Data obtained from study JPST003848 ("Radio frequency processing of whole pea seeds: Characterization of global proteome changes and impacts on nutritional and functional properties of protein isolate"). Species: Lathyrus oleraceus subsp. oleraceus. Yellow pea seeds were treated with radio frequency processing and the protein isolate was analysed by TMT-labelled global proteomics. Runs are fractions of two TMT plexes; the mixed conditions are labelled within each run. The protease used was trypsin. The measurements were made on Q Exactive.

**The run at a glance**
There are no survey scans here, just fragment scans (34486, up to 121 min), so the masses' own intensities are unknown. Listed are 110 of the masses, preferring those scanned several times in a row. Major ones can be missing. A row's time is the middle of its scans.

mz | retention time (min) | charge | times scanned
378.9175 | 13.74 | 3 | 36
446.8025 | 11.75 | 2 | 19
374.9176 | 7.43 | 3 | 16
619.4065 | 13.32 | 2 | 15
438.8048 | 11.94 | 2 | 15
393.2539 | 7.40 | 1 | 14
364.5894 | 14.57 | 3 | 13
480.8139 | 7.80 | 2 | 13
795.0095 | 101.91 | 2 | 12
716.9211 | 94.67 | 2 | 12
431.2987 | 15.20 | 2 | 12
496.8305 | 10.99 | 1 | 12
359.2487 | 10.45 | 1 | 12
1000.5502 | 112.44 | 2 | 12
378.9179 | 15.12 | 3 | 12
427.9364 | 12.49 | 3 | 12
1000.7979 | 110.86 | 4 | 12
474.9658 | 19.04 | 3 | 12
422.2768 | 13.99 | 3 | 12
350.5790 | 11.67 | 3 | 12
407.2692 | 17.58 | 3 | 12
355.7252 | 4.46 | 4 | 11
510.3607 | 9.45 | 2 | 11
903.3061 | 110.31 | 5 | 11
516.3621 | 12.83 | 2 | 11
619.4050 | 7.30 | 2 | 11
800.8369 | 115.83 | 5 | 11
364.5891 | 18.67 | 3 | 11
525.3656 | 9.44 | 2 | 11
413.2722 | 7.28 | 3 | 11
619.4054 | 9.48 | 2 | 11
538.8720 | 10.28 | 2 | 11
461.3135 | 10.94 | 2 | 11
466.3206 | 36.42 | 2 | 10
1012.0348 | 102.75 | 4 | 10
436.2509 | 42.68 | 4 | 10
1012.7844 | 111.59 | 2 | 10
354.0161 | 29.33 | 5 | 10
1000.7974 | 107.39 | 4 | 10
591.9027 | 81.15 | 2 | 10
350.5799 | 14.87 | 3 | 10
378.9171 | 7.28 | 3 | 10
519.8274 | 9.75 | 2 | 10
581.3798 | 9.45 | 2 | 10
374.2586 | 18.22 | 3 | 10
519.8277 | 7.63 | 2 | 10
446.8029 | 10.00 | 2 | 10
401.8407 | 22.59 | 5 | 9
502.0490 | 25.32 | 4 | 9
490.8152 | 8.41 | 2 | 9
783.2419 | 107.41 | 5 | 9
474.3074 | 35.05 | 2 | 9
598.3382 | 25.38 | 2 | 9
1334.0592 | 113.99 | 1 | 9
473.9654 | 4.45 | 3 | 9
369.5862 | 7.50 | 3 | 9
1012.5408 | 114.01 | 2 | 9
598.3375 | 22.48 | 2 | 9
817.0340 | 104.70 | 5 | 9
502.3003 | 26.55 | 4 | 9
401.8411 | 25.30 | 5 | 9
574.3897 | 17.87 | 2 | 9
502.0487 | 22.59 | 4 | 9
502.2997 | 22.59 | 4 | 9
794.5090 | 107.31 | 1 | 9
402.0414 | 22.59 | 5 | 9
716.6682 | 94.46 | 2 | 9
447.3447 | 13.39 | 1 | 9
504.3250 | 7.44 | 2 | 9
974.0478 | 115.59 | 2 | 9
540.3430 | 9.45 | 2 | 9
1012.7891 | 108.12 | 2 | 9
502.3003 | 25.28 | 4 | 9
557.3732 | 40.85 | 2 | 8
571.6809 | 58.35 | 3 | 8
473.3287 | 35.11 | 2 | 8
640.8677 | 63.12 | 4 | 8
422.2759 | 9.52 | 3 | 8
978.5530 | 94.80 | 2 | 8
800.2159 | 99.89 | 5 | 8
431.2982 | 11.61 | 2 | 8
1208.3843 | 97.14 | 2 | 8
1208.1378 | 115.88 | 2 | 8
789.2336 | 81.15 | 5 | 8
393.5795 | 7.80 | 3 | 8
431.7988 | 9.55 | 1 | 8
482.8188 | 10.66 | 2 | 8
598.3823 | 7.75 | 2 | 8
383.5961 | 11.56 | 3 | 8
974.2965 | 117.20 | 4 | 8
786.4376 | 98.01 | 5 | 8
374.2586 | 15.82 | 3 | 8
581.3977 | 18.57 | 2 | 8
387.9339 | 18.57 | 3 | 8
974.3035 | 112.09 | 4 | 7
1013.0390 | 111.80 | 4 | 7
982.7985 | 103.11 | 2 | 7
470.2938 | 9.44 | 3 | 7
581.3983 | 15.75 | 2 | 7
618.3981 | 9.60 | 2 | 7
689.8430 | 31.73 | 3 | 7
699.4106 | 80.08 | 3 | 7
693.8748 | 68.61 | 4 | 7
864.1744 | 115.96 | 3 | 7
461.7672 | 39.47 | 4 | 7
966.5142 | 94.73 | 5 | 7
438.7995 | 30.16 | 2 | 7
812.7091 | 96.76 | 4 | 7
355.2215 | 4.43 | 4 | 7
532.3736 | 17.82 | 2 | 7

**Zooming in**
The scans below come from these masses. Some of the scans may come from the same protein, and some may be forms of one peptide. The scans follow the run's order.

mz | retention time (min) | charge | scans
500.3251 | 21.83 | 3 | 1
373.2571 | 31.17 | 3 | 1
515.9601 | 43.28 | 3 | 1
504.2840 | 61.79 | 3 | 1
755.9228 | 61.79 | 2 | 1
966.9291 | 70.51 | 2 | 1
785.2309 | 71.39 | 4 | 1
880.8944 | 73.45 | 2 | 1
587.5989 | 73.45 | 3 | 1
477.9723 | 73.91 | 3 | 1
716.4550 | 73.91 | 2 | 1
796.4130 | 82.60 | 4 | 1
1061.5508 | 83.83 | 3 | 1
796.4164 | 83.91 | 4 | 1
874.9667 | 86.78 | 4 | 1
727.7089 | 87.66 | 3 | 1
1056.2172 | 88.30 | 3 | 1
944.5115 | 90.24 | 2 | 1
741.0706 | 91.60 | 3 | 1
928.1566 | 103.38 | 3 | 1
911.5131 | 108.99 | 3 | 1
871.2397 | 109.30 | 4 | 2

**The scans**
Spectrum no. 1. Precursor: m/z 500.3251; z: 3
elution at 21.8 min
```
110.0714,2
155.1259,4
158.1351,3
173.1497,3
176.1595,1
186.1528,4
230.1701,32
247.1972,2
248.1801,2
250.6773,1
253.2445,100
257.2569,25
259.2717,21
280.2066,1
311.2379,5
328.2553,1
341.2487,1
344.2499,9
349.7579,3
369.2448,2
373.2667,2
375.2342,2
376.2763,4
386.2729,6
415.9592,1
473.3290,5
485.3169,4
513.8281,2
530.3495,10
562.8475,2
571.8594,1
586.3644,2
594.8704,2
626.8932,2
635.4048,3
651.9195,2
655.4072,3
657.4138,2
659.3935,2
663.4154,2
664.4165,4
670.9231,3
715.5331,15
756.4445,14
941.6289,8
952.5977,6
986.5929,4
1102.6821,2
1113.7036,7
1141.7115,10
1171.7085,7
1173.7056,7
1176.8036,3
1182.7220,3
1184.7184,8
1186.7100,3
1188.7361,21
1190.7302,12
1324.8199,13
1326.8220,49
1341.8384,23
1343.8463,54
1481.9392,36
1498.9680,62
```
Match: [+229.1629]-RK[+229.1629]PEGPK[+229.1629]
Estimated probability: 90%
Alternative assignments: none found
Source protein: 60S ribosomal protein L21-2 (KIW84_031083, A0A9D4XPN1)
Fragment assignments:
- parent, 1498.9680
- whole tag, 230.1701
- a(2), 715.5331
- y(5), 756.4445
- y(3), 530.3495
- y(6), 1113.7036
- b(4)-NH3, 952.5977
- b(1), 386.2729
- y(2), 473.3290
- y(1), 376.2763
- b(4)++, 485.3169
- y(4), 659.3935
- b(5)++, 513.8281

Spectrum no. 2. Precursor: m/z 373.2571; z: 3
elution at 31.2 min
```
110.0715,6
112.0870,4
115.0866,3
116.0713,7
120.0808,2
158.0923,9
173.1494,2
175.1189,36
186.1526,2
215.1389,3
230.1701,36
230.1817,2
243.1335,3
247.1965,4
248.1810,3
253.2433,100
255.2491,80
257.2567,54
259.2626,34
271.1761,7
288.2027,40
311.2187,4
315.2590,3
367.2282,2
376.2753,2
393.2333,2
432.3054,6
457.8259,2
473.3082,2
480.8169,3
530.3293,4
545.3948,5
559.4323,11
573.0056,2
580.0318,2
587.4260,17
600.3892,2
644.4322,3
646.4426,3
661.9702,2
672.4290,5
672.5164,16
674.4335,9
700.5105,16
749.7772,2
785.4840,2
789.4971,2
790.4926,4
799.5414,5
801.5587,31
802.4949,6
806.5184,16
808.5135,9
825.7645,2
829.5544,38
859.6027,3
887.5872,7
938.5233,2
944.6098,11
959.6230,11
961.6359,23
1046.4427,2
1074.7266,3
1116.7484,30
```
Match: no confident match

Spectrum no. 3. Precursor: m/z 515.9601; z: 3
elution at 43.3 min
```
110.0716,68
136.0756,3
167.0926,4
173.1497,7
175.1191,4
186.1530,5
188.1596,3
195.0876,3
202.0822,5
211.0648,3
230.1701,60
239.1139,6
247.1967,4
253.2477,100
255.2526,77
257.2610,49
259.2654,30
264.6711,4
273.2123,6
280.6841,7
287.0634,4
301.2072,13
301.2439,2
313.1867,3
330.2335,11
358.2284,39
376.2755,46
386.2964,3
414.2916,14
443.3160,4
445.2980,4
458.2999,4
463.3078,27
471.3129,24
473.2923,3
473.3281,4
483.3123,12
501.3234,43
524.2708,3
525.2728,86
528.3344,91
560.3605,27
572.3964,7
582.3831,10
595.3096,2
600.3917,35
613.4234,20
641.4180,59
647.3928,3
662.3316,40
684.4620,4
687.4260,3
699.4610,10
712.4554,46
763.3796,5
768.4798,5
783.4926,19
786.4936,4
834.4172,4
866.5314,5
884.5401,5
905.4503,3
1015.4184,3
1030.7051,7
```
Match: [+229.1629]-QLGIAATHC[+45.9877]K[+229.1629]
Estimated probability: 90%
Alternative assignments: none found
Source protein: Poly [ADP-ribose] polymerase (KIW84_074439, A0A9D4VTX5)
Fragment assignments:
- b(3), 528.3344
- y(2), 525.2728
- imm(H), 110.0716
- whole tag, 230.1701
- b(4), 641.4180
- b(5), 712.4554
- y(1), 376.2755
- y(3), 662.3316
- b(1), 358.2284
- b(2), 471.3129
- a(4), 613.4234
- b(6), 783.4926
- a(1), 330.2335
- int. TH, 239.1139
- b(7)-H2O, 866.5314
- y(4), 763.3796
- b(7), 884.5401
- a(2), 443.3160
- a(5), 684.4620
- int. HC[+45.9877], 287.0634
- y(5), 834.4172
- y(6), 905.4503
- int. GIAA, 313.1867
Probably mixed in: [+229.1629]-AISVVSNSPSK[+229.1629], 3+, precursor 516.31. Ions: b(2) 414.2916, y(2) 463.3078, b(3) 501.3234, y(3) 560.3605, b(4) 600.3917, y(4) 647.3928, b(5) 699.4610, b(6) 786.4936

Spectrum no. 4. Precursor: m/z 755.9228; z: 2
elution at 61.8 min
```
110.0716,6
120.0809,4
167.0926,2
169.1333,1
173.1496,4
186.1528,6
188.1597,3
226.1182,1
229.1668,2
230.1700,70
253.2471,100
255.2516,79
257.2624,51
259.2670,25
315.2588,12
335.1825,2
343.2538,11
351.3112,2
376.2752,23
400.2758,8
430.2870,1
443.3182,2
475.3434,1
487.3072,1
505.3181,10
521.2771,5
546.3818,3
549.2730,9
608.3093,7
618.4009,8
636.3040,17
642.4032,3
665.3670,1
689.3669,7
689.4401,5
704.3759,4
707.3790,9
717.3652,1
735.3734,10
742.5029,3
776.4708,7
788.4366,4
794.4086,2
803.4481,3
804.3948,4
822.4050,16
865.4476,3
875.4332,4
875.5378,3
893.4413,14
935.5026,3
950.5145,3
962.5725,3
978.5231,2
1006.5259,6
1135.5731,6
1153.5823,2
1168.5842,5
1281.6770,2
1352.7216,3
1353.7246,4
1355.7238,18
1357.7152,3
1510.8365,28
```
Match: [+229.1629]-LGC[+45.9877]SVSALEK[+229.1629]
Estimated probability: 90%
Alternative assignments: none found
Source protein: Poly [ADP-ribose] polymerase (KIW84_074439, A0A9D4VTX5)
Fragment assignments:
- whole tag, 230.1700
- parent, 1510.8365
- y(1), 376.2752
- b(4), 636.3040
- b(6), 822.4050
- b(7), 893.4413
- a(1), 315.2588
- b(1), 343.2538
- y(2), 505.3181
- b(5), 735.3734
- b(3), 549.2730
- a(5), 707.3790
- b(2), 400.2758
- y(3), 618.4009
- y(5), 776.4708
- a(4), 608.3093
- b(8), 1006.5259
- b(9), 1135.5731
- y(9), 1168.5842
- y(4), 689.4401
- a(3), 521.2771
- b(7)-H2O, 875.4332
- b(6)-H2O, 804.3948
- a(7), 865.4476
- y(7), 962.5725
- y(6), 875.5378
- a(6), 794.4086
- b(5)-H2O, 717.3652
- y(2)-H2O, 487.3072

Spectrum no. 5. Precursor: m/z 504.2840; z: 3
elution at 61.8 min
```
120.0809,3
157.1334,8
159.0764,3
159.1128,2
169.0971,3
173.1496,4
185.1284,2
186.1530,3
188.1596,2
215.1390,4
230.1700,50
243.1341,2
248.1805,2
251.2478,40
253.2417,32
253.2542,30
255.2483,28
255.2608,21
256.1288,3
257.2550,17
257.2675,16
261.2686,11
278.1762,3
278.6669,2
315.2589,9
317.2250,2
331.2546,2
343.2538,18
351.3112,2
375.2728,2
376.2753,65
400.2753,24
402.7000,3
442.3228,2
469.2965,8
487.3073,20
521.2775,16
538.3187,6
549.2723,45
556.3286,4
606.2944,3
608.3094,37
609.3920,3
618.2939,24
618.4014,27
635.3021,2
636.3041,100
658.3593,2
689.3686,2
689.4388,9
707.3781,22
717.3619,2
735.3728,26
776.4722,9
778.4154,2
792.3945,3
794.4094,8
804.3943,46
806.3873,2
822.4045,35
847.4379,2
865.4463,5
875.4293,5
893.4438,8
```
Same neutral mass as scan 4, in a different charge state and at about the same time. Recurring here: that scan's b(4), b(5), b(6), b(7), y(1), y(3), y(4) and y(5).
Match: [+229.1629]-LGC[+45.9877]SVSALEK[+229.1629]
Estimated probability: 90%
Alternative assignments: none found
Source protein: Poly [ADP-ribose] polymerase (KIW84_074439, A0A9D4VTX5)
Fragment assignments:
- b(4), 636.3041
- y(1), 376.2753
- whole tag, 230.1700
- b(6)-H2O, 804.3943
- b(3), 549.2723
- a(4), 608.3094
- b(6), 822.4045
- y(3), 618.4014
- b(5), 735.3728
- b(4)-H2O, 618.2939
- b(2), 400.2753
- a(5), 707.3781
- y(2)-H2O, 487.3073
- b(1), 343.2538
- a(3), 521.2775
- y(5), 776.4722
- a(1), 315.2589
- y(4), 689.4388
- a(6), 794.4094
- b(7), 893.4438
- int. AL-CO, 157.1334
- a(7), 865.4463
- b(7)-H2O, 875.4293
- int. LE-CO, 215.1390
- int. SA, 159.0764
- int. AL, 185.1284
- b(5)-H2O, 717.3619
- int. LE, 243.1341

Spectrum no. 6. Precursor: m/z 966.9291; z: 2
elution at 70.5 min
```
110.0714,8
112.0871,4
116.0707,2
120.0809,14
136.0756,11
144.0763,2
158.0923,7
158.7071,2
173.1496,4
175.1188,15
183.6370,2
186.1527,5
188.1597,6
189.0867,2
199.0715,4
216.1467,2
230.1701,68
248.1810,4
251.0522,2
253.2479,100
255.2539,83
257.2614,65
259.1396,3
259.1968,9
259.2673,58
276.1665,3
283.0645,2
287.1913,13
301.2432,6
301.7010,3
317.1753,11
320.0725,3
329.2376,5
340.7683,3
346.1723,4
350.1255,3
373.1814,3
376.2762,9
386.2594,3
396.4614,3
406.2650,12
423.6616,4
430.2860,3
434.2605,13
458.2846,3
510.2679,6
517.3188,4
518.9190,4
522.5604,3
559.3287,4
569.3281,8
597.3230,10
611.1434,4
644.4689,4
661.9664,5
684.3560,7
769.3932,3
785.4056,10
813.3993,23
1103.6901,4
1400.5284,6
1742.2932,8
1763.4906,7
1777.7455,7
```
Match: [+229.1629]-GFYSEWSSC[+45.9877]TFSTR
Estimated probability: 90%
Alternative assignments: none found
Source protein: Poly [ADP-ribose] polymerase (KIW84_074439, A0A9D4VTX5)
Fragment assignments:
- whole tag, 230.1701
- b(5), 813.3993
- y(1), 175.1188
- imm(F), 120.0809
- b(1), 287.1913
- b(2), 434.2605
- a(2), 406.2650
- imm(Y), 136.0756
- a(5), 785.4056
- b(3), 597.3230
- a(1), 259.1968
- a(3), 569.3281
- b(4), 684.3560
- y(1)-NH3, 158.0923
- y(4), 510.2679
- imm(R-NH3), 112.0871
- y(3)-NH3, 346.1723
- y(2), 276.1665
- y(2)-NH3, 259.1396

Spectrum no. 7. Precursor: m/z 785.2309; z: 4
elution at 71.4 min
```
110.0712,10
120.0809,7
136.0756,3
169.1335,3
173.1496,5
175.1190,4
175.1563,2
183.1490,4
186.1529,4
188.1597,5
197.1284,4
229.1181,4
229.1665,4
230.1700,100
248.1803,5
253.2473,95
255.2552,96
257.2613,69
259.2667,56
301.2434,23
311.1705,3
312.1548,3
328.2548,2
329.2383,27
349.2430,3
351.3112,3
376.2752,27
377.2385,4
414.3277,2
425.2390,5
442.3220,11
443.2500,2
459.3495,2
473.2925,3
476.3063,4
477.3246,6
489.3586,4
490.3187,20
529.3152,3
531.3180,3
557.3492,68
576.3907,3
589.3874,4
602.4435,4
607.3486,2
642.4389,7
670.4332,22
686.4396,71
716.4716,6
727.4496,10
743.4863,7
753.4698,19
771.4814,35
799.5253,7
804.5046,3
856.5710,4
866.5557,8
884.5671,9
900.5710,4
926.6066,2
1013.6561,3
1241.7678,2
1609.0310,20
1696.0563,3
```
Match: [+229.1629]-K[+229.1629]EPIK[+229.1629]LPDSVQNSPISDLLK[+229.1629]
Estimated probability: 90%
Alternative assignments: none found
Source protein: Poly [ADP-ribose] polymerase (KIW84_074439, A0A9D4VTX5)
Fragment assignments:
- whole tag, 230.1700
- y(1), 376.2752
- b(8), 1609.0310
- b(5)++, 642.4389
- b(2), 716.4716
- y(6)-NH3, 900.5710
- y(2), 489.3586
- y(3), 602.4435
- y(5), 804.5046
- b(9), 1696.0563
- b(4), 926.6066

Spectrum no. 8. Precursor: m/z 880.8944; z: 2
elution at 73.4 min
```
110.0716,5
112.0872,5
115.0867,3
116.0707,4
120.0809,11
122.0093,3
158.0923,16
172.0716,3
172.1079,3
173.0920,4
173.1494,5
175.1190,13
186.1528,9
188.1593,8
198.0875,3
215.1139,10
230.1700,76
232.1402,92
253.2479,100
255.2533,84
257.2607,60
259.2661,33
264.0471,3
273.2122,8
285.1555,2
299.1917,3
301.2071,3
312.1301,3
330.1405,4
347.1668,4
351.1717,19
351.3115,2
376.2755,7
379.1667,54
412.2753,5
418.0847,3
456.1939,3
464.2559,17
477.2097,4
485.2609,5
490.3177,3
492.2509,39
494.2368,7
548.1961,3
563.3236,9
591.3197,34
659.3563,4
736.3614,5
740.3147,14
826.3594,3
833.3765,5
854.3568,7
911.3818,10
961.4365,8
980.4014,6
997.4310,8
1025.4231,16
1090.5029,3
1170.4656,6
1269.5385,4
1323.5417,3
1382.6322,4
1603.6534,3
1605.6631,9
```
Match: [+229.1629]-C[+45.9877]LVC[+45.9877]NGNLEFDGR
Estimated probability: 90%
Alternative assignments: none found
Source protein: Poly [ADP-ribose] polymerase (KIW84_074439, A0A9D4VTX5)
Fragment assignments:
- y(2), 232.1402
- whole tag, 230.1700
- b(1), 379.1667
- b(2), 492.2509
- b(3), 591.3197
- a(1), 351.1717
- a(2), 464.2559
- b(7), 1025.4231
- y(1)-NH3, 158.0923
- b(4), 740.3147
- y(1), 175.1190
- imm(F), 120.0809
- b(6), 911.3818
- y(2)-NH3, 215.1139
- a(3), 563.3236
- a(7), 997.4310
- b(5), 854.3568
- y(4), 494.2368
- y(10), 1170.4656
- y(7)-NH3, 833.3765
- y(6), 736.3614
- imm(R-NH3), 112.0872
- y(4)-NH3, 477.2097
- y(3)-NH3, 330.1405
- y(11), 1269.5385
- y(3), 347.1668
- int. NG, 172.0716
- a(5), 826.3594
- int. C[+45.9877]N, 264.0471
- int. GNL, 285.1555

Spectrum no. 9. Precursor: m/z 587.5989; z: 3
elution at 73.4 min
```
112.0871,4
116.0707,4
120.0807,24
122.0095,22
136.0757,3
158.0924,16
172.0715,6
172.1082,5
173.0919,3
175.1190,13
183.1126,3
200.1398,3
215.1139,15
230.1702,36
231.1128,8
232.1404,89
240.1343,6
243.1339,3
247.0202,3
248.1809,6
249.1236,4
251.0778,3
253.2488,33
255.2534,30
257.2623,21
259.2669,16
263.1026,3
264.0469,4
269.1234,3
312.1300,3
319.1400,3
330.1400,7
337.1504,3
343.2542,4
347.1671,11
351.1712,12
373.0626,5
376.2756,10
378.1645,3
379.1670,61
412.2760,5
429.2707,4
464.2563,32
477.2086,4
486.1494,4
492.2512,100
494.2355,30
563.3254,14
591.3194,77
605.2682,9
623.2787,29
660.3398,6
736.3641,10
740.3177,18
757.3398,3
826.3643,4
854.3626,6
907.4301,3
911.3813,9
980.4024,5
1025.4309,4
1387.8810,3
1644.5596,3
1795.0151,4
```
Same neutral mass as scan 8, in a different charge state and at about the same time. The peaks in common include scan 8's b(5), b(6), b(7), y(1), y(2), y(3), y(4) and y(6).
Match: [+229.1629]-C[+45.9877]LVC[+45.9877]NGNLEFDGR
Estimated probability: 90%
Alternative assignments: none found
Source protein: Poly [ADP-ribose] polymerase (KIW84_074439, A0A9D4VTX5)
Fragment assignments:
- b(2), 492.2512
- y(2), 232.1404
- b(3), 591.3194
- b(1), 379.1670
- whole tag, 230.1702
- a(2), 464.2563
- y(4), 494.2355
- y(5), 623.2787
- imm(F), 120.0807
- b(4), 740.3177
- y(1)-NH3, 158.0924
- y(2)-NH3, 215.1139
- a(3), 563.3254
- y(1), 175.1190
- a(1), 351.1712
- y(3), 347.1671
- y(6), 736.3641
- y(5)-H2O, 605.2682
- b(6), 911.3813
- y(3)-NH3, 330.1400
- int. NG, 172.0715
- b(5), 854.3626
- y(4)-NH3, 477.2086
- int. C[+45.9877]N, 264.0469
- a(5), 826.3643
- imm(R-NH3), 112.0871
- b(7), 1025.4309
- int. LE, 243.1339
- y(8), 907.4301
- int. FD, 263.1026

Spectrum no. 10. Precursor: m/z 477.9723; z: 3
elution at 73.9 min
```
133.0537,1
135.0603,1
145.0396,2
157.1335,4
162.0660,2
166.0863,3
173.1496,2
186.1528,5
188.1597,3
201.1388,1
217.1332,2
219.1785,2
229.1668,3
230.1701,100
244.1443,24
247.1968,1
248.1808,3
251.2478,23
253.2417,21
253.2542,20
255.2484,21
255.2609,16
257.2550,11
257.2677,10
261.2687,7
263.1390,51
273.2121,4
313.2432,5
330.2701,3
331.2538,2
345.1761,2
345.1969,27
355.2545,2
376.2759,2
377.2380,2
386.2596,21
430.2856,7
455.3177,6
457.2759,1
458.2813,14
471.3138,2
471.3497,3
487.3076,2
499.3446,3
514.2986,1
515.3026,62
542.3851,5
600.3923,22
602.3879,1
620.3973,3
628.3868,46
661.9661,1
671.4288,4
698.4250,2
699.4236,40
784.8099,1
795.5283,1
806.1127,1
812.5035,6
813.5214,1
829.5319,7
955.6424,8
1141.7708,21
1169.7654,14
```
Match: [+229.1629]-DLGLAIK[+229.1629]PF
Estimated probability: 99%
Alternative assignments: none found
Source protein: Poly [ADP-ribose] polymerase (KIW84_074439, A0A9D4VTX5)
Fragment assignments:
- whole tag, 230.1701
- b(3), 515.3026
- y(2), 263.1390
- b(4), 628.3868
- b(5), 699.4236
- b(1), 345.1969
- a(4), 600.3923
- a(7), 1141.7708
- b(7), 1169.7654
- b(2), 458.2813
- a(2), 430.2856
- b(6), 812.5035
- int. AIK[+229.1629], 542.3851
- a(5), 671.4288
- y(3), 620.3973
- y(1), 166.0863
- a(3), 487.3076
- y(3)-H2O, 602.3879

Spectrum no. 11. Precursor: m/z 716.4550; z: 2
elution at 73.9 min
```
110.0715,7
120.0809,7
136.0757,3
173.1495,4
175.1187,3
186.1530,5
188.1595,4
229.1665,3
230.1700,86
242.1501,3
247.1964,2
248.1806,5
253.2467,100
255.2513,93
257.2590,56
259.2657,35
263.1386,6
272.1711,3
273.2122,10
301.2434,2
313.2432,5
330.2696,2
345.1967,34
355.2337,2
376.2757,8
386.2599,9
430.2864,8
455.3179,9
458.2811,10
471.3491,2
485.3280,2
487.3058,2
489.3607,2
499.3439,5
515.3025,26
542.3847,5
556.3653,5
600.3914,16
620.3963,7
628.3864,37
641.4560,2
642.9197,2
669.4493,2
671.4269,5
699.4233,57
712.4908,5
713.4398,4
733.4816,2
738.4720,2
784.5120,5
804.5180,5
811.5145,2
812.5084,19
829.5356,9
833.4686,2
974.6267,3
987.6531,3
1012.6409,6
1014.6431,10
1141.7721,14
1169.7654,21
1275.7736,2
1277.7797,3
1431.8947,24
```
Same neutral mass as scan 10, in a different charge state and at about the same time. Recurring here: scan 10's b(2), b(3), b(4), b(5), b(6), b(7), y(2) and y(3).
Match: [+229.1629]-DLGLAIK[+229.1629]PF
Estimated probability: 99%
Alternative assignments: none found
Source protein: Poly [ADP-ribose] polymerase (KIW84_074439, A0A9D4VTX5)
Fragment assignments:
- whole tag, 230.1700
- b(5), 699.4233
- b(4), 628.3864
- b(1), 345.1967
- b(3), 515.3025
- parent, 1431.8947
- b(7), 1169.7654
- b(6), 812.5084
- a(4), 600.3914
- a(7), 1141.7721
- b(2), 458.2811
- a(2), 430.2864
- imm(F), 120.0809
- y(3), 620.3963
- y(2), 263.1386
- a(6), 784.5120
- y(5), 804.5180
- a(5), 671.4269
- int. AIK[+229.1629], 542.3847
- y(7), 974.6267
- int. GLA, 242.1501
- y(4), 733.4816
- int. LGLA, 355.2337
- a(3), 487.3058

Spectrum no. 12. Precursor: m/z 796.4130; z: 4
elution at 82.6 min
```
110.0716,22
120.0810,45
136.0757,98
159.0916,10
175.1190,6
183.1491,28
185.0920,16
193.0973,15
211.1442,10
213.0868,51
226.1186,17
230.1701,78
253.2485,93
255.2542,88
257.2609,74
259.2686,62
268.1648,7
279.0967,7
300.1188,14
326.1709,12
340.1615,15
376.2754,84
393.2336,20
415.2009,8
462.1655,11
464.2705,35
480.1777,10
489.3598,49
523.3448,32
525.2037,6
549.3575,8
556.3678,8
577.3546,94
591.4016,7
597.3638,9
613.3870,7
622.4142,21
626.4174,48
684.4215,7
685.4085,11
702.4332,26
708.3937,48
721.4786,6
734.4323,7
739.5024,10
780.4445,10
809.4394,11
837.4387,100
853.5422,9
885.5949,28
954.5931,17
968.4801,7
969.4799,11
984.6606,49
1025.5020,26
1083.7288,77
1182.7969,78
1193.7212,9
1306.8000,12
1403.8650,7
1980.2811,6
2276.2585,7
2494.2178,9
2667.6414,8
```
Match: [+229.1629]-YALMEMGYDSPDLPIGM[+15.9949]VTNLHLK[+229.1629]
Estimated probability: 99%
Alternative assignments: none found
Source protein: Poly [ADP-ribose] polymerase (KIW84_074439, A0A9D4VTX5)
Fragment assignments:
- b(5), 837.4387
- imm(Y), 136.0757
- b(3), 577.3546
- y(1), 376.2754
- whole tag, 230.1701
- y(2), 489.3598
- y(3), 626.4174
- b(4), 708.3937
- b(2), 464.2705
- b(7), 1025.5020
- y(11)-CH4SO++, 702.4332
- imm(H), 110.0716
- b(1), 393.2336
- y(6), 954.5931
- int. DSP, 300.1188
- int. PDL, 326.1709
- y(10)-CH4SO, 1306.8000
- a(5), 809.4394
- y(4), 739.5024
- y(5), 853.5422
- y(9)-CH4SO, 1193.7212
- int. PIGM[+15.9949], 415.2009
- a(3), 549.3575
- y(11)++, 734.4323
- y(11)-CH4SO, 1403.8650
- int. PIG, 268.1648
- b(6), 968.4801

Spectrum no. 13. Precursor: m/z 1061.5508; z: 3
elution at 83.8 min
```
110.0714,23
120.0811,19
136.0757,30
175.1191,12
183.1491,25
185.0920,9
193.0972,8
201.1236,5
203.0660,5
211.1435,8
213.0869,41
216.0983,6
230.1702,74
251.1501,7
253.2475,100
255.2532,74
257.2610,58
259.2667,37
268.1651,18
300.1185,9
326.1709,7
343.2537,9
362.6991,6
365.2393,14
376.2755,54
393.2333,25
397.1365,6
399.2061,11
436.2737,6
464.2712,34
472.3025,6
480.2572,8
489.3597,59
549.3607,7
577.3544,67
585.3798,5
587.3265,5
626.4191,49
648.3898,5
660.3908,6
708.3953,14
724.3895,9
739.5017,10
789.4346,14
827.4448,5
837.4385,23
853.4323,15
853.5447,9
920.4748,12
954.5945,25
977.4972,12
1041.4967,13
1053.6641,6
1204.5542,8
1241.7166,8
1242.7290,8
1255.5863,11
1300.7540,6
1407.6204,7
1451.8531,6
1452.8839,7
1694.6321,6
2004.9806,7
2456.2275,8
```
Same neutral mass as scan 12, in a different charge state. A modification may sit on another residue here, which would move the fragments between the two sites. Shared peaks include that scan's b(4), b(5), y(1), y(2), y(3), y(4), y(5) and y(6).
Match: [+229.1629]-YALMEM[+15.9949]GYDSPDLPIGMVTNLHLK[+229.1629]
Estimated probability: 60%
Alternative assignments: [+229.1629]-YALM[+15.9949]EMGYDSPDLPIGMVTNLHLK[+229.1629] 40%
The peaks do not settle the modification site.
Source protein: Poly [ADP-ribose] polymerase (KIW84_074439, A0A9D4VTX5)
Fragment assignments, assuming the first:
- whole tag, 230.1702
- b(3), 577.3544
- y(2), 489.3597
- y(1), 376.2755
- y(3), 626.4191
- int. PD, 213.0869
- b(2), 464.2712
- imm(Y), 136.0757
- b(1), 393.2333
- y(6), 954.5945
- int. LP-CO, 183.1491
- b(5), 837.4385
- imm(H), 110.0714
- int. PIG, 268.1651
- a(1), 365.2393
- b(4), 708.3953
- b(7), 1041.4967
- b(7)-CH4SO, 977.4972
- b(6)-CH4SO, 920.4748
- int. PIGM, 399.2061
- b(9)-CH4SO, 1255.5863
- y(4), 739.5017
- int. SP, 185.0920
- y(5), 853.5447
- int. DSP, 300.1185
- y(9) M+1, 1242.7290
- y(9), 1241.7166
- b(8), 1204.5542
- int. LP, 211.1435
- int. PDL, 326.1709
- int. LH, 251.1501
- a(3), 549.3607
- y(11), 1451.8531
- y(7), 1053.6641
- a(2), 436.2737
- int. TN, 216.0983
- int. DS, 203.0660
- int. VT, 201.1236

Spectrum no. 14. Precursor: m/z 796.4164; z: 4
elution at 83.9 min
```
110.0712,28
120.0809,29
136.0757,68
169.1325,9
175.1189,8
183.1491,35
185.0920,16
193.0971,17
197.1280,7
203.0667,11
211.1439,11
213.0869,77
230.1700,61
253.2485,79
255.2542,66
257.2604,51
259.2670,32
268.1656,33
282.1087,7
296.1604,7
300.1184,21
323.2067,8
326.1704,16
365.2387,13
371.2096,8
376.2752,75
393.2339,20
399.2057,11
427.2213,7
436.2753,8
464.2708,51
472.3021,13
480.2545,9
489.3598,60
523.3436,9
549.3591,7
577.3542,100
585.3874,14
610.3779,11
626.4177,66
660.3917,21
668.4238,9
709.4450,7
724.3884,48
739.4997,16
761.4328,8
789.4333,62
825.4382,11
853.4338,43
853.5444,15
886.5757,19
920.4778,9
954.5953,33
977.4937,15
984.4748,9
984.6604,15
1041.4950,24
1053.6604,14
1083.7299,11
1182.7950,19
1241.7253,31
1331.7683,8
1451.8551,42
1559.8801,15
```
The same precursor as scan 12. A modification may sit on another residue here, which would move the fragments between the two sites. Shared peaks include scan 12's b(2), b(3), y(1), y(2), y(3), y(4), y(5) and y(6).
Match: [+229.1629]-YALM[+15.9949]EMGYDSPDLPIGMVTNLHLK[+229.1629]
Estimated probability: 99%
Alternative assignments: none found
Source protein: Poly [ADP-ribose] polymerase (KIW84_074439, A0A9D4VTX5)
Fragment assignments:
- b(3), 577.3542
- int. PD, 213.0869
- y(1), 376.2752
- imm(Y), 136.0757
- y(3), 626.4177
- b(5)-CH4SO, 789.4333
- whole tag, 230.1700
- y(2), 489.3598
- b(2), 464.2708
- b(4), 724.3884
- b(5), 853.4338
- y(11), 1451.8551
- int. LP-CO, 183.1491
- y(6), 954.5953
- int. PIG, 268.1656
- y(9), 1241.7253
- imm(H), 110.0712
- b(7), 1041.4950
- int. DSP, 300.1184
- b(4)-CH4SO, 660.3917
- b(1), 393.2339
- int. PDL, 326.1704
- y(4), 739.4997
- int. SP, 185.0920
- y(5), 853.5444
- b(7)-CH4SO, 977.4937
- y(7), 1053.6604
- a(1), 365.2387
- int. PIGM, 399.2057
- a(5), 825.4382
- int. DS, 203.0667
- int. LP, 211.1439
- b(6), 984.4748
- b(6)-CH4SO, 920.4778
- a(2), 436.2753
- a(3), 549.3591
- int. DSP-H2O, 282.1087

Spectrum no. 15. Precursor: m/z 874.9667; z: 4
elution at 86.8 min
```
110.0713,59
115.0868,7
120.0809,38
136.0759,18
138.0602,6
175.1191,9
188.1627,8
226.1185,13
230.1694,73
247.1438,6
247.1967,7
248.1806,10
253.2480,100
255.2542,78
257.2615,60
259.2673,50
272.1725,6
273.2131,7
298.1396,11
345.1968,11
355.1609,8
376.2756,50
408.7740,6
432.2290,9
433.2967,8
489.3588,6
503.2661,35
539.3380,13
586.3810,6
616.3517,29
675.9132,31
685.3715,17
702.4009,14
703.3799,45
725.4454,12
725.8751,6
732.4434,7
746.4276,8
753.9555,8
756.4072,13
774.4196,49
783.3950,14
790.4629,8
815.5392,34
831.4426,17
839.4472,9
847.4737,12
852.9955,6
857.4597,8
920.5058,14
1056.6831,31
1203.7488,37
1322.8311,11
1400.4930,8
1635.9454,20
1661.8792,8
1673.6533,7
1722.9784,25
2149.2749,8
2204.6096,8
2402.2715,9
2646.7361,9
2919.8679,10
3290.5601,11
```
Match: [+229.1629]-LK[+229.1629]DLQFFVGESMHDDGSLVFAYYK[+229.1629]
Estimated probability: 99%
Alternative assignments: none found
Source protein: Translationally-controlled tumor protein homolog (TCTP, P50906)
Fragment assignments:
- whole tag, 230.1694
- imm(H), 110.0713
- y(1), 376.2756
- imm(F), 120.0809
- b(6), 1203.7488
- b(3), 815.5392
- b(7)++, 675.9132
- b(5), 1056.6831
- b(11), 1722.9784
- b(10), 1635.9454
- imm(Y), 136.0759
- y(3)-NH3, 685.3715
- y(5), 920.5058
- y(3), 702.4009
- y(4)-NH3, 756.4072
- y(2), 539.3380
- b(8)++, 725.4454
- b(9)++, 753.9555
- b(11)-H2O++, 852.9955

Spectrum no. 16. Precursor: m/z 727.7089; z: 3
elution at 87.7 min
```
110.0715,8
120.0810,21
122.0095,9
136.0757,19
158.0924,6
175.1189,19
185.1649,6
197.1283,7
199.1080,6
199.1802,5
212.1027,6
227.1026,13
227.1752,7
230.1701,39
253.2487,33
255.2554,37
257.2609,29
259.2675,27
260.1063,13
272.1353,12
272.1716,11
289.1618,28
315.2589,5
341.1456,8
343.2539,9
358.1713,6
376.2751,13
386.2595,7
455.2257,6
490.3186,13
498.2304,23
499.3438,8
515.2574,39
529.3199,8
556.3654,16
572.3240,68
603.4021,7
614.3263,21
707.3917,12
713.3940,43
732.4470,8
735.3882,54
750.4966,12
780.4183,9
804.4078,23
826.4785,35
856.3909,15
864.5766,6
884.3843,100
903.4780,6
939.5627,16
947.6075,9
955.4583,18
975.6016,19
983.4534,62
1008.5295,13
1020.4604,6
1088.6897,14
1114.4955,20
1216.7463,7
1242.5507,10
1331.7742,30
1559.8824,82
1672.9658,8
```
Match: [+229.1629]-INDYC[+45.9877]VMQLIVVPENR
Estimated probability: 90%
Alternative assignments: none found
Source protein: Poly [ADP-ribose] polymerase (KIW84_074439, A0A9D4VTX5)
Fragment assignments:
- b(5), 884.3843
- b(3), 572.3240
- b(6), 983.4534
- b(4), 735.3882
- y(6), 713.3940
- whole tag, 230.1701
- y(4), 515.2574
- y(7), 826.4785
- y(2), 289.1618
- y(4)-NH3, 498.2304
- y(5), 614.3263
- b(7), 1114.4955
- y(1), 175.1189
- imm(Y), 136.0757
- a(6), 955.4583
- y(8), 939.5627
- a(5), 856.3909
- int. MQ, 260.1063
- int. PE, 227.1026
- y(2)-NH3, 272.1353
- a(4), 707.3917
- b(8), 1242.5507
- b(1), 343.2539
- int. PEN, 341.1456
- int. VP, 197.1283
- int. LI, 227.1752
- int. PE-CO, 199.1080
- y(1)-NH3, 158.0924
- a(1), 315.2589
- int. LI-CO, 199.1802

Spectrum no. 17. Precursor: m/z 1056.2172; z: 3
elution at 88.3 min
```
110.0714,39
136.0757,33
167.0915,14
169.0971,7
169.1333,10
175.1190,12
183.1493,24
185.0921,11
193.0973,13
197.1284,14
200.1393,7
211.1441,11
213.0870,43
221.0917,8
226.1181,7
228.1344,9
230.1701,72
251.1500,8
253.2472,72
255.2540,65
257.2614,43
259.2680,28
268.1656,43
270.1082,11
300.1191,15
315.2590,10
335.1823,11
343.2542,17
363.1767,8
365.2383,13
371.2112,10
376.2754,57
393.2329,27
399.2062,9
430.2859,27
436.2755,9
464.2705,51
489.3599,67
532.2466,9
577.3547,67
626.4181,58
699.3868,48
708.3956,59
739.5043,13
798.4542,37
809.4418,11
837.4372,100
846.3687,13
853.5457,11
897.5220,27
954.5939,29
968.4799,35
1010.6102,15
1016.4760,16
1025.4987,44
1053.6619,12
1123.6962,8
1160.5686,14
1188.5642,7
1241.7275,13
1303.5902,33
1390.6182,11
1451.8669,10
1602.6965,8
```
Compared with scan 12, the neutral mass is about 15.99 Da lighter. Recurring here: that scan's b(6), b(7), y(1), y(2), y(3), y(4), y(5) and y(6).
Match: [+229.1629]-YALMEMGYDSPDLPIGMVTNLHLK[+229.1629]
Estimated probability: 99%
Alternative assignments: none found
Source protein: Poly [ADP-ribose] polymerase (KIW84_074439, A0A9D4VTX5)
Fragment assignments:
- b(5), 837.4372
- whole tag, 230.1701
- b(3), 577.3547
- y(2), 489.3599
- b(4), 708.3956
- y(3), 626.4181
- y(1), 376.2754
- b(2), 464.2705
- b(7), 1025.4987
- int. PIG, 268.1656
- int. PD, 213.0870
- imm(H), 110.0714
- b(6), 968.4799
- imm(Y), 136.0757
- b(9), 1303.5902
- y(6), 954.5939
- b(1), 393.2329
- int. LP-CO, 183.1493
- int. DSP, 300.1191
- a(8), 1160.5686
- y(4), 739.5043
- y(9), 1241.7275
- a(1), 365.2383
- int. GY-CO, 193.0973
- y(7), 1053.6619
- int. LP, 211.1441
- a(5), 809.4418
- y(5), 853.5457
- int. SP, 185.0921
- b(10), 1390.6182
- y(11), 1451.8669
- a(2), 436.2755
- int. PIGM, 399.2062
- int. NL, 228.1344
- b(12), 1602.6965
- int. LH, 251.1500
- int. GY, 221.0917
- int. NL-CO, 200.1393
- b(8), 1188.5642

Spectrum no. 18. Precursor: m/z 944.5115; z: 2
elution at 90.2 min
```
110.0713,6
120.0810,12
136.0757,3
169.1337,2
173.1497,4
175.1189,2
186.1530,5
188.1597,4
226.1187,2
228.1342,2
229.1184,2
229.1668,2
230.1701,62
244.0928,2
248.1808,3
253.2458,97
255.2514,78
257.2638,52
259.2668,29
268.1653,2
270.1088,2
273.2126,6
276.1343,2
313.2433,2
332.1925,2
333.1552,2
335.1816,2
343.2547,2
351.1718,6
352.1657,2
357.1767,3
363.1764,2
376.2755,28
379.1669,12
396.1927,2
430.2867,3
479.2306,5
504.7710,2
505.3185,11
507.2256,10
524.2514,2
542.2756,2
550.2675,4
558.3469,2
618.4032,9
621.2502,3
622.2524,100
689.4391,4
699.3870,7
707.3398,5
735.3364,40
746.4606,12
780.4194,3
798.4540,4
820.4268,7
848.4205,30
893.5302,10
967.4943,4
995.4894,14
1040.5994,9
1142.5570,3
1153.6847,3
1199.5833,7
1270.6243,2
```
Match: [+229.1629]-C[+45.9877]QDLLFFGALEK[+229.1629]
Estimated probability: 90%
Alternative assignments: none found
Source protein: Poly [ADP-ribose] polymerase (KIW84_074439, A0A9D4VTX5)
Fragment assignments:
- b(3), 622.2524
- whole tag, 230.1701
- b(4), 735.3364
- b(5), 848.4205
- y(1), 376.2755
- b(6), 995.4894
- imm(F), 120.0810
- b(1), 379.1669
- y(5), 746.4606
- y(2), 505.3185
- y(6), 893.5302
- b(2), 507.2256
- y(7), 1040.5994
- y(3), 618.4032
- a(5), 820.4268
- b(8), 1199.5833
- a(1), 351.1718
- a(4), 707.3398
- a(2), 479.2306
- y(4), 689.4391
- a(6), 967.4943
- y(8), 1153.6847
- int. QDL, 357.1767
- b(7), 1142.5570
- int. QD, 244.0928
- int. FFG, 352.1657
- int. DL, 229.1184
- int. FGA, 276.1343
- b(9), 1270.6243

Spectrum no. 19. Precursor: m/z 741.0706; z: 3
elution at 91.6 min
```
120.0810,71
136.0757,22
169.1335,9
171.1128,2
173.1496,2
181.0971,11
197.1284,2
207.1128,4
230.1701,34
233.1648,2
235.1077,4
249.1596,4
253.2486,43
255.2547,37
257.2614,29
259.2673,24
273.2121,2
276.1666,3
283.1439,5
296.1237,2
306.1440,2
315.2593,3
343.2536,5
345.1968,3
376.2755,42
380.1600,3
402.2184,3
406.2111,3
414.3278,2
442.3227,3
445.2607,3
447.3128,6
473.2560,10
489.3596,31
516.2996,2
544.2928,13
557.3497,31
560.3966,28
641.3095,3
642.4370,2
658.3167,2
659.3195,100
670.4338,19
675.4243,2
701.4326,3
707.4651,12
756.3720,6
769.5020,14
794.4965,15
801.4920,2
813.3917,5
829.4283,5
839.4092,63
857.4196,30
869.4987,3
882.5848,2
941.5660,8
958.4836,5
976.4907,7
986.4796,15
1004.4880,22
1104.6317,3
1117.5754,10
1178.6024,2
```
Match: [+229.1629]-DGAADPTFLYFSFALK[+229.1629]
Estimated probability: 99%
Alternative assignments: none found
Source protein: Translationally-controlled tumor protein homolog (TCTP, P50906)
Fragment assignments:
- b(5), 659.3195
- imm(F), 120.0810
- b(7)-H2O, 839.4092
- y(1), 376.2755
- whole tag, 230.1701
- y(2), 489.3596
- b(7), 857.4196
- y(3), 560.3966
- imm(Y), 136.0757
- b(8), 1004.4880
- y(5), 794.4965
- b(8)-H2O, 986.4796
- b(4), 544.2928
- y(4), 707.4651
- b(3), 473.2560
- b(9), 1117.5754
- y(6), 941.5660
- a(8), 976.4907
- b(6), 756.3720
- a(7), 829.4283
- int. FS-CO, 207.1128
- int. FS, 235.1077
- b(1), 345.1968
- b(2), 402.2184
- b(5)-H2O, 641.3095
- a(3), 445.2607
- y(7), 1104.6317
- int. SFA, 306.1440
- a(4), 516.2996

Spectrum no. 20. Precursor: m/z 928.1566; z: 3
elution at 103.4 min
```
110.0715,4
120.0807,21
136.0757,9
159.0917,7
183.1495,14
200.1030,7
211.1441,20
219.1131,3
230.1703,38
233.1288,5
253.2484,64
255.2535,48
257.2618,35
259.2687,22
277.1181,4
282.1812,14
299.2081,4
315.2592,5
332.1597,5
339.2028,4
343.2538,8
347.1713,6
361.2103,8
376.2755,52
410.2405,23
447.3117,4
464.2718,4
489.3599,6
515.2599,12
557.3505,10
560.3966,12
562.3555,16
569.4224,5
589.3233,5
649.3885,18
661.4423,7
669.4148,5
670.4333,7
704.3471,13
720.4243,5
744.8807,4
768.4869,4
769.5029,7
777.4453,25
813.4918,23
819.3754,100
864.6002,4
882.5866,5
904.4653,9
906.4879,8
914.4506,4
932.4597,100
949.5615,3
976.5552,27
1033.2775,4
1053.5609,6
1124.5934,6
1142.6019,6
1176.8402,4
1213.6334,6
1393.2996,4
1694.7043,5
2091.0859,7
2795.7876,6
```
Match: [+229.1629]-MLDDDIPLAQFAVAFEGASWK[+229.1629]
Estimated probability: 99%
Alternative assignments: none found
Source protein: mitochondrial processing peptidase (KIW84_034697, A0A9D4Y4M4)
Fragment assignments:
- b(5), 819.3754
- b(6), 932.4597
- y(1), 376.2755
- whole tag, 230.1703
- y(5), 777.4453
- int. PLAQ, 410.2405
- imm(F), 120.0807
- int. IP, 211.1441
- y(3), 649.3885
- y(2), 562.3555
- int. IP-CO, 183.1495
- int. PLA, 282.1812
- b(4), 704.3471
- a(6), 904.4653
- y(6), 906.4879
- b(1), 361.2103
- imm(W), 159.0917
- int. AQ, 200.1030
- b(8), 1142.6019
- y(8), 1124.5934
- y(7), 1053.5609
- int. AQF, 347.1713
- b(9), 1213.6334
- y(4), 720.4243
- b(3), 589.3233
- b(6)-H2O, 914.4506
- int. FE, 277.1181
- int. FA, 219.1131
Probably mixed in: [+229.1629]-LLIEDYPYAVDGLEIWTAIK[+229.1629], 3+, precursor 927.53. Ions: y(2) 489.3599, y(3) 560.3966, b(3) 569.4224, y(4) 661.4423, b(5) 813.4918, b(6) 976.5552

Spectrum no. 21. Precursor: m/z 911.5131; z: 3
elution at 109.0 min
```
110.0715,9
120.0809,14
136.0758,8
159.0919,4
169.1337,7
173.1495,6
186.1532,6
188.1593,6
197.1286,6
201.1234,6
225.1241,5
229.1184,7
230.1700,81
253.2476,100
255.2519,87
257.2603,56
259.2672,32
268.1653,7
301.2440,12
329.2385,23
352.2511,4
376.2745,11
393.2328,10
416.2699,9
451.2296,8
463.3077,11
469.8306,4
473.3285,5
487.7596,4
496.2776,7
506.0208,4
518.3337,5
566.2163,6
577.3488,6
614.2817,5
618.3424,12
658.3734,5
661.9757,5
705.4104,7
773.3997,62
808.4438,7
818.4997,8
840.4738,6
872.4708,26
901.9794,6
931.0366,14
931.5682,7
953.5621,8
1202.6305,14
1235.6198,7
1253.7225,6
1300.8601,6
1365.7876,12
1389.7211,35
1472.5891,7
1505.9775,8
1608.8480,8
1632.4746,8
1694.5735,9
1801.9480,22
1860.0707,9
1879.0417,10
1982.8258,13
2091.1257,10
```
Match: [+229.1629]-VSQNDVPVALDILADILQNSK[+229.1629] and a sodium ion in place of a proton (+21.982 Da), position not fixed by the fragments
Estimated probability: 90%
Alternative assignments: none found
Source protein: mitochondrial processing peptidase (KIW84_034697, A0A9D4Y4M4)
Fragment assignments:
- whole tag, 230.1700
- b(5), 773.3997
- b(11), 1389.7211
- b(6), 872.4708
- b(1), 329.2385
- b(15), 1801.9480
- y(15)++, 931.0366
- a(1), 301.2440
- y(2), 463.3077
- y(1), 376.2745
- b(2), 416.2699
- y(5), 818.4997
- y(6), 931.5682
- y(4), 705.4104
- int. PVA, 268.1653
- y(3), 577.3488
- b(4), 658.3734

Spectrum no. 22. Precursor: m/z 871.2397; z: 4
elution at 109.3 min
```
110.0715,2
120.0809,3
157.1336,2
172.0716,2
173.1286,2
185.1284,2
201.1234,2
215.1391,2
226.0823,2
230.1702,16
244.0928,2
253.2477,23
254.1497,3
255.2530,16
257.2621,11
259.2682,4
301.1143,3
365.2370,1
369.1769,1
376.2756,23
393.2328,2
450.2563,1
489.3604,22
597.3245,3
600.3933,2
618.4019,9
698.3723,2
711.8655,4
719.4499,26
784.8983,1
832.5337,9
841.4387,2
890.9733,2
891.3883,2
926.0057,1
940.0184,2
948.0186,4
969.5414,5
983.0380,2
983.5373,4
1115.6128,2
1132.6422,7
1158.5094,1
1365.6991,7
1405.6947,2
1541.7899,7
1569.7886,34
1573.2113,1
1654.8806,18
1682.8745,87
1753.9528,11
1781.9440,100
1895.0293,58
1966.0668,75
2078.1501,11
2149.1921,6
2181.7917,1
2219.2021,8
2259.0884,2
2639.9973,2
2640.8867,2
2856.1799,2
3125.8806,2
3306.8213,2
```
Match: [+229.1629]-YGFTAVDRPEGFLVLAIASLGNEITELK[+229.1629]
Estimated probability: 99%
Alternative assignments: none found
Source protein: Poly [ADP-ribose] polymerase (KIW84_074439, A0A9D4VTX5)
Fragment assignments:
- b(14), 1781.9440
- b(13), 1682.8745
- b(16), 1966.0668
- b(15), 1895.0293
- b(12), 1569.7886
- y(4), 719.4499
- y(1), 376.2756
- y(2), 489.3604
- a(13), 1654.8806
- whole tag, 230.1702
- a(14), 1753.9528
- y(5), 832.5337
- y(3), 618.4019
- b(19)-H2O, 2219.2021
- a(12), 1541.7899
- y(8), 1132.6422
- b(10), 1365.6991
- b(11)++, 711.8655
- b(16)++, 983.5373
- b(15)++, 948.0186
- b(3), 597.3245
- imm(F), 120.0809
- int. GNE, 301.1143
- y(3)-H2O, 600.3933
- b(11)-NH3, 1405.6947
- b(1), 393.2328
- int. NE, 244.0928
- int. LA-CO, 157.1336
- int. SL, 201.1234
- int. IT, 215.1391
- int. LA, 185.1284
- int. SL-CO, 173.1286
- int. NE-H2O, 226.0823
- int. GN, 172.0716
- b(4), 698.3723
- y(8)-NH3, 1115.6128
- a(1), 365.2370
- b(2), 450.2563

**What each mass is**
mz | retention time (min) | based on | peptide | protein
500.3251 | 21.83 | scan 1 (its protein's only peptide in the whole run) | [+229.1629]-RK[+229.1629]PEGPK[+229.1629] | 60S ribosomal protein L21-2 (A0A9D4XPN1) (rests on one peptide)
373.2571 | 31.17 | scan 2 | unknown | -
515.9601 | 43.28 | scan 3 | [+229.1629]-QLGIAATHC[+45.9877]K[+229.1629] | Poly [ADP-ribose] polymerase (A0A9D4VTX5)
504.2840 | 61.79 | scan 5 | [+229.1629]-LGC[+45.9877]SVSALEK[+229.1629] | Poly [ADP-ribose] polymerase (A0A9D4VTX5)
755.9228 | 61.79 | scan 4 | [+229.1629]-LGC[+45.9877]SVSALEK[+229.1629] | Poly [ADP-ribose] polymerase (A0A9D4VTX5)
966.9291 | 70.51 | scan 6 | [+229.1629]-GFYSEWSSC[+45.9877]TFSTR | Poly [ADP-ribose] polymerase (A0A9D4VTX5)
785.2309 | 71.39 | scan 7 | [+229.1629]-K[+229.1629]EPIK[+229.1629]LPDSVQNSPISDLLK[+229.1629] | Poly [ADP-ribose] polymerase (A0A9D4VTX5)
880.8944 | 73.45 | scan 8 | [+229.1629]-C[+45.9877]LVC[+45.9877]NGNLEFDGR | Poly [ADP-ribose] polymerase (A0A9D4VTX5)
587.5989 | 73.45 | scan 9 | [+229.1629]-C[+45.9877]LVC[+45.9877]NGNLEFDGR | Poly [ADP-ribose] polymerase (A0A9D4VTX5)
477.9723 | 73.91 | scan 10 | [+229.1629]-DLGLAIK[+229.1629]PF | Poly [ADP-ribose] polymerase (A0A9D4VTX5)
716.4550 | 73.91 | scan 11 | [+229.1629]-DLGLAIK[+229.1629]PF | Poly [ADP-ribose] polymerase (A0A9D4VTX5)
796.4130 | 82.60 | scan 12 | [+229.1629]-YALMEMGYDSPDLPIGM[+15.9949]VTNLHLK[+229.1629] | Poly [ADP-ribose] polymerase (A0A9D4VTX5)
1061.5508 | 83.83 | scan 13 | [+229.1629]-YALMEM[+15.9949]GYDSPDLPIGMVTNLHLK[+229.1629] (site uncertain) | Poly [ADP-ribose] polymerase (A0A9D4VTX5)
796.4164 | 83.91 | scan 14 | [+229.1629]-YALM[+15.9949]EMGYDSPDLPIGMVTNLHLK[+229.1629] | Poly [ADP-ribose] polymerase (A0A9D4VTX5)
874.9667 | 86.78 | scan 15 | [+229.1629]-LK[+229.1629]DLQFFVGESMHDDGSLVFAYYK[+229.1629] | TCTP
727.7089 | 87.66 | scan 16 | [+229.1629]-INDYC[+45.9877]VMQLIVVPENR | Poly [ADP-ribose] polymerase (A0A9D4VTX5)
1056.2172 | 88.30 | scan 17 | [+229.1629]-YALMEMGYDSPDLPIGMVTNLHLK[+229.1629] | Poly [ADP-ribose] polymerase (A0A9D4VTX5)
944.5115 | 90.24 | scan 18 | [+229.1629]-C[+45.9877]QDLLFFGALEK[+229.1629] | Poly [ADP-ribose] polymerase (A0A9D4VTX5)
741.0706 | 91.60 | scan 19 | [+229.1629]-DGAADPTFLYFSFALK[+229.1629] | TCTP
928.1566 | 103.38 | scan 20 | [+229.1629]-MLDDDIPLAQFAVAFEGASWK[+229.1629] | mitochondrial processing peptidase (A0A9D4Y4M4)
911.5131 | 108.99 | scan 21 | [+229.1629]-VSQNDVPVALDILADILQNSK[+229.1629] and a sodium ion in place of a proton (+21.982 Da), position not fixed by the fragments | mitochondrial processing peptidase (A0A9D4Y4M4)
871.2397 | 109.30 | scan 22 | [+229.1629]-YGFTAVDRPEGFLVLAIASLGNEITELK[+229.1629] | Poly [ADP-ribose] polymerase (A0A9D4VTX5)

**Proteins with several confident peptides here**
- Scans 3, 4, 5, 6, 7, 8, 9, 10, 11, 12, 13, 14, 16, 17, 18 and 22: 10 peptides of Poly [ADP-ribose] polymerase (KIW84_074439, A0A9D4VTX5). These scans cover residues 100-124, 130-143, 149-168, 180-188, 347-362, 443-452, 472-495, 587-596 and 699-726 of its 813 residues.
- Scans 15 and 19: 2 peptides of Translationally-controlled tumor protein homolog (TCTP, P50906). These scans cover residues 124-163 of its 167 residues.
- Scans 20 and 21: 2 peptides of mitochondrial processing peptidase (KIW84_034697, A0A9D4Y4M4). These scans cover residues 186-206 and 329-349 of its 532 residues.